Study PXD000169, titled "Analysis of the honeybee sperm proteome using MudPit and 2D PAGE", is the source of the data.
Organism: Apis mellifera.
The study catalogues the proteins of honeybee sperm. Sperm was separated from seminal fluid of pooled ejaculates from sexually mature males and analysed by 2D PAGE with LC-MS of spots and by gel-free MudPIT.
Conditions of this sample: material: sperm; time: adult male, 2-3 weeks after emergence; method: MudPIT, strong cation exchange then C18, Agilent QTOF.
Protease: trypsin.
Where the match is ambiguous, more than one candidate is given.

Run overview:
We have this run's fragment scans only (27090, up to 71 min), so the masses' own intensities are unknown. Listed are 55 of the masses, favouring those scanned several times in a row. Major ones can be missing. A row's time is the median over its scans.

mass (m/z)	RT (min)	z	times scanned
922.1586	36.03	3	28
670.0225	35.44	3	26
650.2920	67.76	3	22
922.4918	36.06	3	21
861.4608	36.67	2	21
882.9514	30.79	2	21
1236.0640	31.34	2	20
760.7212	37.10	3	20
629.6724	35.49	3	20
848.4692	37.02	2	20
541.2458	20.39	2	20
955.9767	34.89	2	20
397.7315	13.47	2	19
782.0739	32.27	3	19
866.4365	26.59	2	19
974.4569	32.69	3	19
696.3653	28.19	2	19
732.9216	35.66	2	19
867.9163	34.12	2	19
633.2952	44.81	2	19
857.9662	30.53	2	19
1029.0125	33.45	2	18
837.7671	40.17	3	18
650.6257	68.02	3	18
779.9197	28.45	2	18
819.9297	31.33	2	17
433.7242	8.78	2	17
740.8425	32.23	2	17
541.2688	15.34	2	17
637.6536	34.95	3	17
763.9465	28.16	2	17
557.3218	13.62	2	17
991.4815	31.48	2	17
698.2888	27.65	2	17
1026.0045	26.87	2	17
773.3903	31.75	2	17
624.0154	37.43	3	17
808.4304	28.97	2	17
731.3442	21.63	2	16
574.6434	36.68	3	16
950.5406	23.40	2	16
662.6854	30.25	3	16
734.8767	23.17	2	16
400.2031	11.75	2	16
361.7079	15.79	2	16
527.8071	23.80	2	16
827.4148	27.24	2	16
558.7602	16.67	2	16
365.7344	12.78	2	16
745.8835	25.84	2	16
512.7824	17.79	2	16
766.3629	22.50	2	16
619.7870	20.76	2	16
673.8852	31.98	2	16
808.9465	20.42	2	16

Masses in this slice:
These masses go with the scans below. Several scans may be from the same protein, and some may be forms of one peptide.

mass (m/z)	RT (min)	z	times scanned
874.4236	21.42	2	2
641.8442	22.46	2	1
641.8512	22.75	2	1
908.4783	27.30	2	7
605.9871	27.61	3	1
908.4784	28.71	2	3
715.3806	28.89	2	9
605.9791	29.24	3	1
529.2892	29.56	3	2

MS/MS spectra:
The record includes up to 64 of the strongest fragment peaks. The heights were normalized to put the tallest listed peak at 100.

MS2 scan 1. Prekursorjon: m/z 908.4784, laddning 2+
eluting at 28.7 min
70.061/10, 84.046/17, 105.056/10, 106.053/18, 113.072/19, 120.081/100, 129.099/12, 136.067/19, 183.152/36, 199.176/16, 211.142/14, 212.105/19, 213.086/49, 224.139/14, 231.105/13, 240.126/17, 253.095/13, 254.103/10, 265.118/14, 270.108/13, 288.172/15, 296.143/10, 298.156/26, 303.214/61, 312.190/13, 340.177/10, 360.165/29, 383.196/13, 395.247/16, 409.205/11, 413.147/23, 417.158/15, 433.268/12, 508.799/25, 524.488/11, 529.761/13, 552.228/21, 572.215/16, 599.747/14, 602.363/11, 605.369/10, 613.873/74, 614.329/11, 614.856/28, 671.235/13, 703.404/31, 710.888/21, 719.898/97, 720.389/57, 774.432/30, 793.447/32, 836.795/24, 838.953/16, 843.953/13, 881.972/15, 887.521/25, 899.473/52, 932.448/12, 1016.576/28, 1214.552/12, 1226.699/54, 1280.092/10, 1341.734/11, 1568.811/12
Annotation: 303.214 -> y2, 602.363 -> y5, 703.404 -> y6, 774.432 -> y7, 887.521 -> y8, 1016.576 -> y9, 508.799 -> y9^2+, 1226.699 -> y11, 613.873 -> y11^2+, 1341.734 -> y12, 719.898 -> y13^2+, 793.447 -> y14^2+, 843.953 -> y15^2+, 231.105 -> b2, 1214.552 -> b11, 605.369 -> y11-17^2+, 710.888 -> y13-18^2+, 1568.811 -> y14-17, 213.086 -> b2-18, 360.165 -> b3-18, 572.215 -> b5-18, 899.473 -> prec-18^2+, 183.152 -> internal PL-28, 211.142 -> internal PL, 84.046 -> E-18 immonium, 120.081 -> F immonium, 720.389 -> y13^2+ 13C
Sequences that fit:
1) ETFPDPLELATGLEKR, probability 99%
Protein: Cytochrome c oxidase subunit 5B, mitochondrial (552610, A0A7M7R8Y5)

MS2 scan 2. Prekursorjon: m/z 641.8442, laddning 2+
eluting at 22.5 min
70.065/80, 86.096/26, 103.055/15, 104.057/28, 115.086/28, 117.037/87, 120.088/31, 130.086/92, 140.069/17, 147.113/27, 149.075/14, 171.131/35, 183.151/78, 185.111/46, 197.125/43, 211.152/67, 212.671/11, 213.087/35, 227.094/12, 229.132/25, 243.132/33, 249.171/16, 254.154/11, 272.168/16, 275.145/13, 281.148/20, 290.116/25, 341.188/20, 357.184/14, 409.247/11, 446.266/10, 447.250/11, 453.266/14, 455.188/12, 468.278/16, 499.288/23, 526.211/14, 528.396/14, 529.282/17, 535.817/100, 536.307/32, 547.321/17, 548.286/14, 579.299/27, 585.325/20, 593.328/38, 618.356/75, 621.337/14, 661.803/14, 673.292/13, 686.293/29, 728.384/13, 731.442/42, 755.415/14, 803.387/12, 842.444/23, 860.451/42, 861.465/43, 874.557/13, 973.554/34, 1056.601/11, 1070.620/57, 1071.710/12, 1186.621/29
Annotation: 147.113 -> y1, 446.266 -> y4, 547.321 -> y5, 618.356 -> y6, 731.442 -> y7, 973.554 -> y9, 1070.620 -> y10, 535.817 -> y10^2+, 593.328 -> y11^2+, 213.087 -> b2, 130.086 -> y1-17, 842.444 -> y8-18, 254.154 -> internal TGL-18, 272.168 -> internal TGL, 70.065 -> P immonium, 86.096 -> L/I immonium
Sequences that fit:
1) PDPLELATGLEK, probability 99%
Protein: Cytochrome c oxidase subunit 5B, mitochondrial (552610, A0A7M7R8Y5)

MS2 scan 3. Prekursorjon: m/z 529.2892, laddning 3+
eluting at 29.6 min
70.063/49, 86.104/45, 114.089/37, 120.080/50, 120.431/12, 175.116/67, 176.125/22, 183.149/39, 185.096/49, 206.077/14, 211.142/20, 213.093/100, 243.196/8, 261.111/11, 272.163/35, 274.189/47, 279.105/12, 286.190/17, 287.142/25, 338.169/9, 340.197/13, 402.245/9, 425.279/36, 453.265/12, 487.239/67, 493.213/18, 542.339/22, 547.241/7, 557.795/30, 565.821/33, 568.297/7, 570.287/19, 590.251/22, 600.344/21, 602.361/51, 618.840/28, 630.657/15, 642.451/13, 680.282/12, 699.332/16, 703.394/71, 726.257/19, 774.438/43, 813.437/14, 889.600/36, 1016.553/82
Relative to scan 1, the neutral mass is about 230.10 Da lighter. The peaks in common include scan 1's y5, y6, y7 and y9.
Annotation: 175.116 -> y1, 602.361 -> y5, 703.394 -> y6, 774.438 -> y7, 1016.553 -> y9, 570.287 -> b5, 699.332 -> b6, 286.190 -> y2-17, 453.265 -> internal PLEL, 70.063 -> P immonium, 120.080 -> F immonium
Sequences that fit:
1) FPDPLELATGLEKR, probability 90%
Protein: Cytochrome c oxidase subunit 5B, mitochondrial (552610, A0A7M7R8Y5)

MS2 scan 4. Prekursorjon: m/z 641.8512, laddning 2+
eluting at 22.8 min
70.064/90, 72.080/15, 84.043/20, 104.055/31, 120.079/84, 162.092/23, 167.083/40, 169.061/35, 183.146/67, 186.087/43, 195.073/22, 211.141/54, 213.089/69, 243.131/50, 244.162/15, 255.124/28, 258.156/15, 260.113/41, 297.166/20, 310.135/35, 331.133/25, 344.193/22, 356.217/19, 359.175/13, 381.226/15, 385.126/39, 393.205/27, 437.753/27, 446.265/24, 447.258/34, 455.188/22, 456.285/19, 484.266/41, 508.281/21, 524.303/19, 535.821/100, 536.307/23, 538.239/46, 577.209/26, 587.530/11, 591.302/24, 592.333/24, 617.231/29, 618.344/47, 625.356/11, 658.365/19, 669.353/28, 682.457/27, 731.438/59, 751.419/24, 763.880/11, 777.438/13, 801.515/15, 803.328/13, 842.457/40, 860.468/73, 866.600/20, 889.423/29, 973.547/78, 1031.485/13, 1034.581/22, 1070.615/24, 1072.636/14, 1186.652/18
The same precursor as scan 2 and at about the same time. Shared peaks include that scan's b2, y4, y6, y7, y9, y10 and y10^2+.
Annotation: 446.265 -> y4, 618.344 -> y6, 731.438 -> y7, 860.468 -> y8, 973.547 -> y9, 1070.615 -> y10, 535.821 -> y10^2+, 213.089 -> b2, 310.135 -> b3, 258.156 -> y2-18, 842.457 -> y8-18, 195.073 -> b2-18, 356.217 -> internal LEL, 524.303 -> internal PLELA, 625.356 -> internal PLELAT, 70.064 -> P immonium, 84.043 -> E-18 immonium
Sequences that fit:
1) PDPLELATGLEK, probability 99%
Protein: Cytochrome c oxidase subunit 5B, mitochondrial (552610, A0A7M7R8Y5)

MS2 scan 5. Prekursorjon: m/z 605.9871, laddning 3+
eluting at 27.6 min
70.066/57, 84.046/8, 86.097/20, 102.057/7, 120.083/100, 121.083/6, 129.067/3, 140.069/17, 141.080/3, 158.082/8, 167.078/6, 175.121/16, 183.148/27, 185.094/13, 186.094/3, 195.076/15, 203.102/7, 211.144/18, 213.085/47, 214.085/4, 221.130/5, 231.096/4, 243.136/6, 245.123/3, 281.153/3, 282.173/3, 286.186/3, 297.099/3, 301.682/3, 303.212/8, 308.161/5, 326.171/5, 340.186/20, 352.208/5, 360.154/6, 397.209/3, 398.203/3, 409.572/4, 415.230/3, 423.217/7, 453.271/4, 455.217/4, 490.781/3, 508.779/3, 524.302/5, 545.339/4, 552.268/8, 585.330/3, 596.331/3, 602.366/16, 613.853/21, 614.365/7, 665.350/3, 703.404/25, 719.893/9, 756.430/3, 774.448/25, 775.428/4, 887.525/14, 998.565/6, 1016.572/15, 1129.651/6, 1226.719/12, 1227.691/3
Same neutral mass as scan 1, at another charge. Recurring here: that scan's y2, y5, y6, y7, y8, y9, y11 and y13^2+.
Annotation: 175.121 -> y1, 303.212 -> y2, 545.339 -> y4, 602.366 -> y5, 301.682 -> y5^2+, 703.404 -> y6, 352.208 -> y6^2+, 774.448 -> y7, 887.525 -> y8, 1016.572 -> y9, 508.779 -> y9^2+, 1129.651 -> y10, 1226.719 -> y11, 613.853 -> y11^2+, 719.893 -> y13^2+, 231.096 -> b2, 286.186 -> y2-17, 415.230 -> y3-17, 585.330 -> y5-17, 756.430 -> y7-18, 998.565 -> y9-18, 213.085 -> b2-18, 360.154 -> b3-18, 102.057 -> a1, 203.102 -> a2, 183.148 -> internal PL-28, 211.144 -> internal PL, 243.136 -> internal LE, 245.123 -> internal FP, 326.171 -> internal DPL, 340.186 -> internal PLE, 423.217 -> internal PDPL, 453.271 -> internal PLEL, 455.217 -> internal DPLE, 524.302 -> internal PLELA, 552.268 -> internal PDPLE, 665.350 -> internal PDPLEL, 70.066 -> P immonium, 84.046 -> E-18 immonium, 86.097 -> L/I immonium, 120.083 -> F immonium, 214.085 -> b2-18 13C, 614.365 -> y11^2+ 13C
Sequences that fit:
1) ETFPDPLELATGLEKR, probability 99%
Protein: Cytochrome c oxidase subunit 5B, mitochondrial (552610, A0A7M7R8Y5)

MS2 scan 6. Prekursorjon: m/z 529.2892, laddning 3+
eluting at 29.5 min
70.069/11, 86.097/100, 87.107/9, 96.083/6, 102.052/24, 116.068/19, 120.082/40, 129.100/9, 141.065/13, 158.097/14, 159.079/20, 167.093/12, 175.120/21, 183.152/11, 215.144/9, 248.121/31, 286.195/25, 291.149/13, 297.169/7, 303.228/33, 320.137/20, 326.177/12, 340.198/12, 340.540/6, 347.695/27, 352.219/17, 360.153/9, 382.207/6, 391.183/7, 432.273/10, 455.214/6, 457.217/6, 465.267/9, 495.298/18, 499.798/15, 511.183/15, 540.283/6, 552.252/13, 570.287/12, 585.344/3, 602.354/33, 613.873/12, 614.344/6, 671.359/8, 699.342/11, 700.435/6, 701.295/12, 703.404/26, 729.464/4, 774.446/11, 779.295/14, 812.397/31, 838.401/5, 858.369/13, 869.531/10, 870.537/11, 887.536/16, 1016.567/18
The same precursor as scan 3 and at about the same time. Recurring here: that scan's b5, b6, y1, y5, y6, y7 and y9.
Annotation: 175.120 -> y1, 432.273 -> y3, 602.354 -> y5, 703.404 -> y6, 352.219 -> y6^2+, 774.446 -> y7, 887.536 -> y8, 1016.567 -> y9, 613.873 -> y11^2+, 671.359 -> y12^2+, 360.153 -> b3, 457.217 -> b4, 570.287 -> b5, 699.342 -> b6, 812.397 -> b7, 158.097 -> y1-17, 286.195 -> y2-17, 585.344 -> y5-17, 869.531 -> y8-18, 870.537 -> y8-17, 499.798 -> y9-18^2+, 141.065 -> internal TG-18, 159.079 -> internal TG, 455.214 -> internal DPLE, 86.097 -> L/I immonium, 102.052 -> E immonium, 120.082 -> F immonium
Sequences that fit:
1) FPDPLELATGLEKR, probability 99%
Protein: Cytochrome c oxidase subunit 5B, mitochondrial (552610, A0A7M7R8Y5)

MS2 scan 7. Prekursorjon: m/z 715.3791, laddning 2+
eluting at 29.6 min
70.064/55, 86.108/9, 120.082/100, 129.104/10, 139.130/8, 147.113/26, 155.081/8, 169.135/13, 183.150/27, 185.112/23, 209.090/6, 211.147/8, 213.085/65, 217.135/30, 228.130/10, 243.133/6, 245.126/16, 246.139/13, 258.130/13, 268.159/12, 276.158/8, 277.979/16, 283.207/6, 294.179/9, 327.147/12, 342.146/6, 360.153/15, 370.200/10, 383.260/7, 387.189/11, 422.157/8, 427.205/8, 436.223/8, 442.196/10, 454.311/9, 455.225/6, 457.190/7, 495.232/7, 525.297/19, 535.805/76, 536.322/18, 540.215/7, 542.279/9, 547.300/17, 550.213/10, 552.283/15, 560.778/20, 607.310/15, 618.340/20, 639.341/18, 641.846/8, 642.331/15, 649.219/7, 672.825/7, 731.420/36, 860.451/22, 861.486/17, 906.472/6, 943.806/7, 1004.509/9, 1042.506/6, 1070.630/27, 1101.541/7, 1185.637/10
Relative to scan 4, the neutral mass is about 147.06 Da heavier. Shared peaks include that scan's y6, y7, y8 and y10. Moved by the same mass: that scan's b2 to 360.153 (b3 here), b3 to 457.190 (b4 here).
Annotation: 147.113 -> y1, 276.158 -> y2, 547.300 -> y5, 618.340 -> y6, 731.420 -> y7, 860.451 -> y8, 1070.630 -> y10, 535.805 -> y10^2+, 1185.637 -> y11, 641.846 -> y12^2+, 245.126 -> b2, 360.153 -> b3, 457.190 -> b4, 129.104 -> y1-18, 342.146 -> b3-18, 552.283 -> b5-18, 217.135 -> a2, 183.150 -> internal PL-28, 211.147 -> internal PL, 213.085 -> internal PD, 243.133 -> internal LE, 70.064 -> P immonium, 120.082 -> F immonium
Sequences that fit:
1) FPDPLELATGLEK, probability 99%
Protein: Cytochrome c oxidase subunit 5B, mitochondrial (552610, A0A7M7R8Y5)

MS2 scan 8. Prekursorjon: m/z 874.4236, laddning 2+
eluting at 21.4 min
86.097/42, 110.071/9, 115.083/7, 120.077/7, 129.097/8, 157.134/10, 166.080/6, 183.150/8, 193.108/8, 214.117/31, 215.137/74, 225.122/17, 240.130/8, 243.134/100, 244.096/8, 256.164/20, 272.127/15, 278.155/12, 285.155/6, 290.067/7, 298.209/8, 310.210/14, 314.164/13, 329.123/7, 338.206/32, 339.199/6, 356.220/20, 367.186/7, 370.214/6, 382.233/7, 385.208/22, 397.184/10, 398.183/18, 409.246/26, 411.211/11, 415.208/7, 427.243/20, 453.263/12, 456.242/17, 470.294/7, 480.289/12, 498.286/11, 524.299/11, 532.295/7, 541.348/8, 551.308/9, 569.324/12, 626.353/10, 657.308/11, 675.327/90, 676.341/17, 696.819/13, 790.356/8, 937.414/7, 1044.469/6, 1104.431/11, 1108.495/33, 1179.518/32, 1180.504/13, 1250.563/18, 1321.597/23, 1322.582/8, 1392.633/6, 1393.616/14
Annotation: 278.155 -> y2, 415.208 -> y3, 675.327 -> y5, 790.356 -> y6, 937.414 -> y7, 1108.495 -> y9, 1179.518 -> y10, 1250.563 -> y11, 1321.597 -> y12, 1392.633 -> y13, 696.819 -> y13^2+, 243.134 -> b2, 356.220 -> b3, 427.243 -> b4, 498.286 -> b5, 569.324 -> b6, 398.183 -> y3-17, 225.122 -> b2-18, 338.206 -> b3-18, 409.246 -> b4-18, 480.289 -> b5-18, 551.308 -> b6-18, 215.137 -> a2, 470.294 -> a5, 214.117 -> internal AAA, 256.164 -> internal LAA, 285.155 -> internal AAAA, 298.209 -> internal LLA, 86.097 -> L/I immonium, 110.071 -> H immonium, 676.341 -> y5 13C, 1180.504 -> y10 13C, 1322.582 -> y12 13C
Sequences that fit:
1) ELLAAAAGNFDPYHMK, probability 99%
Protein: Cytochrome c oxidase subunit 5B, mitochondrial (552610, A0A7M7R8Y5)

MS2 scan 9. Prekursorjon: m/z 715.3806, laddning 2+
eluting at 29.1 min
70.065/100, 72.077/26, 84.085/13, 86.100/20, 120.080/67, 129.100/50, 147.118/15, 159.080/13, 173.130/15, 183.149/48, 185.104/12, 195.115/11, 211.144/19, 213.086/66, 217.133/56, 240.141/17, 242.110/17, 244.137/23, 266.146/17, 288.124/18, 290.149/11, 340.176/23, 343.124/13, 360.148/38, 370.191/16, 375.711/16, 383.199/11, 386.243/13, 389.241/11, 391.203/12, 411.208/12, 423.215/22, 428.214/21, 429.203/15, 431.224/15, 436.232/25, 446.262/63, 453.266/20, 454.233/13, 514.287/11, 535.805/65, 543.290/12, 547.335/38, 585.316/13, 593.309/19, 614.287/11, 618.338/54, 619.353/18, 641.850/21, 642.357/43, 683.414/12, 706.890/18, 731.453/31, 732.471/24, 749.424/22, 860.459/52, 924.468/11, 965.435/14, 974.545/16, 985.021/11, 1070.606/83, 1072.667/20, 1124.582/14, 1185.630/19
Same precursor as scan 7 and at about the same time. Shared peaks include scan 7's b3, y1, y6, y8, y10, y10^2+, y11 and y12^2+.
Annotation: 147.118 -> y1, 389.241 -> y3, 446.262 -> y4, 618.338 -> y6, 731.453 -> y7, 860.459 -> y8, 1070.606 -> y10, 535.805 -> y10^2+, 1185.630 -> y11, 593.309 -> y11^2+, 641.850 -> y12^2+, 360.148 -> b3, 129.100 -> y1-18, 217.133 -> a2, 706.890 -> prec-17^2+, 183.149 -> internal PL-28, 211.144 -> internal PL, 213.086 -> internal PD, 423.215 -> internal PDPL, 453.266 -> internal PLEL, 70.065 -> P immonium, 120.080 -> F immonium
Sequences that fit:
1) FPDPLELATGLEK, probability 99%
Protein: Cytochrome c oxidase subunit 5B, mitochondrial (552610, A0A7M7R8Y5)

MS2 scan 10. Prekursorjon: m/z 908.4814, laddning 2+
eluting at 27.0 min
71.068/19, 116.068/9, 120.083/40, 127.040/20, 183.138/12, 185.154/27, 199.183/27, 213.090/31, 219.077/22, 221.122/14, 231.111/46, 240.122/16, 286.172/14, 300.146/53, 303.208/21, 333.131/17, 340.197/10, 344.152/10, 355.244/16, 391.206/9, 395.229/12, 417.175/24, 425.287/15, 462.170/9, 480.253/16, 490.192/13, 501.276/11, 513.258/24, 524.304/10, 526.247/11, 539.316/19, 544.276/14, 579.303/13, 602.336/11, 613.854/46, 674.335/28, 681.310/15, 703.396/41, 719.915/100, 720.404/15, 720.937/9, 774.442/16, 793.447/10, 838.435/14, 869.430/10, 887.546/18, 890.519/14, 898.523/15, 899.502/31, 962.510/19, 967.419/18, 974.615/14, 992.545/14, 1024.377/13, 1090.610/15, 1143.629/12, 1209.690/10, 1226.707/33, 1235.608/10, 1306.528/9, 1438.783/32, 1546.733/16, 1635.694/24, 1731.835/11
The same precursor as scan 1, but 2 min earlier. Shared peaks include scan 1's y2, y6, y7, y11, y13^2+ and y14^2+.
Annotation: 303.208 -> y2, 602.336 -> y5, 703.396 -> y6, 774.442 -> y7, 887.546 -> y8, 1226.707 -> y11, 613.854 -> y11^2+, 1438.783 -> y13, 719.915 -> y13^2+, 793.447 -> y14^2+, 1209.690 -> y11-17, 213.090 -> b2-18, 899.502 -> prec-18^2+, 286.172 -> internal LAT, 524.304 -> internal PLELA, 120.083 -> F immonium
Sequences that fit:
1) ETFPDPLELATGLEKR, probability 90%
Protein: Cytochrome c oxidase subunit 5B, mitochondrial (552610, A0A7M7R8Y5)

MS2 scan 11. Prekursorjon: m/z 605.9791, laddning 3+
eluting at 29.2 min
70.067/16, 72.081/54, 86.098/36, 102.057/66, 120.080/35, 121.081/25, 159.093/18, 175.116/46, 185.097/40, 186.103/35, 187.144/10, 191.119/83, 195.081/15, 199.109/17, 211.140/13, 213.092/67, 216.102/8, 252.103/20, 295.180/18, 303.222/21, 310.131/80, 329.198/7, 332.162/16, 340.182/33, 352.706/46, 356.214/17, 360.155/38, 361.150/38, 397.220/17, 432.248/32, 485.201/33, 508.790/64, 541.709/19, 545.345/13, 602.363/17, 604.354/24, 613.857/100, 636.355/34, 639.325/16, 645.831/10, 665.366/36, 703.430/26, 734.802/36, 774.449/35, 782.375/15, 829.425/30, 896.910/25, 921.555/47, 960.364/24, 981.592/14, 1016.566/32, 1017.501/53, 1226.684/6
The same precursor as scan 5, but 2 min later. The peaks in common include scan 5's y1, y4, y5, y7, y9, y9^2+ and y11^2+.
Annotation: 175.116 -> y1, 303.222 -> y2, 432.248 -> y3, 545.345 -> y4, 602.363 -> y5, 703.430 -> y6, 774.449 -> y7, 1016.566 -> y9, 508.790 -> y9^2+, 1226.684 -> y11, 613.857 -> y11^2+, 213.092 -> b2-18, 360.155 -> b3-18, 782.375 -> b7-18, 102.057 -> a1, 340.182 -> internal PLE, 356.214 -> internal LEL, 70.067 -> P immonium, 86.098 -> L/I immonium, 120.080 -> F immonium
Sequences that fit:
1) ETFPDPLELATGLEKR, probability 90%
Protein: Cytochrome c oxidase subunit 5B, mitochondrial (552610, A0A7M7R8Y5)

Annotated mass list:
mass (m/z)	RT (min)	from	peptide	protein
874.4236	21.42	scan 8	ELLAAAAGNFDPYHMK	Cytochrome c oxidase subunit 5B, mitochondrial (A0A7M7R8Y5)
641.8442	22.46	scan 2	PDPLELATGLEK	Cytochrome c oxidase subunit 5B, mitochondrial (A0A7M7R8Y5)
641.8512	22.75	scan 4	PDPLELATGLEK	Cytochrome c oxidase subunit 5B, mitochondrial (A0A7M7R8Y5)
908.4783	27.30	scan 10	ETFPDPLELATGLEKR	Cytochrome c oxidase subunit 5B, mitochondrial (A0A7M7R8Y5)
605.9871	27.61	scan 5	ETFPDPLELATGLEKR	Cytochrome c oxidase subunit 5B, mitochondrial (A0A7M7R8Y5)
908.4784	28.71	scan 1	ETFPDPLELATGLEKR	Cytochrome c oxidase subunit 5B, mitochondrial (A0A7M7R8Y5)
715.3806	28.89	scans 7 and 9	FPDPLELATGLEK	Cytochrome c oxidase subunit 5B, mitochondrial (A0A7M7R8Y5)
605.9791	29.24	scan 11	ETFPDPLELATGLEKR	Cytochrome c oxidase subunit 5B, mitochondrial (A0A7M7R8Y5)
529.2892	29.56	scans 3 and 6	FPDPLELATGLEKR	Cytochrome c oxidase subunit 5B, mitochondrial (A0A7M7R8Y5)

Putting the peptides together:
- Scans 1, 2, 3, 4, 5, 6, 7, 8, 9, 10 and 11: 5 peptides of Cytochrome c oxidase subunit 5B, mitochondrial (552610, A0A7M7R8Y5). These scans cover residues 28-59 of its 122 residues.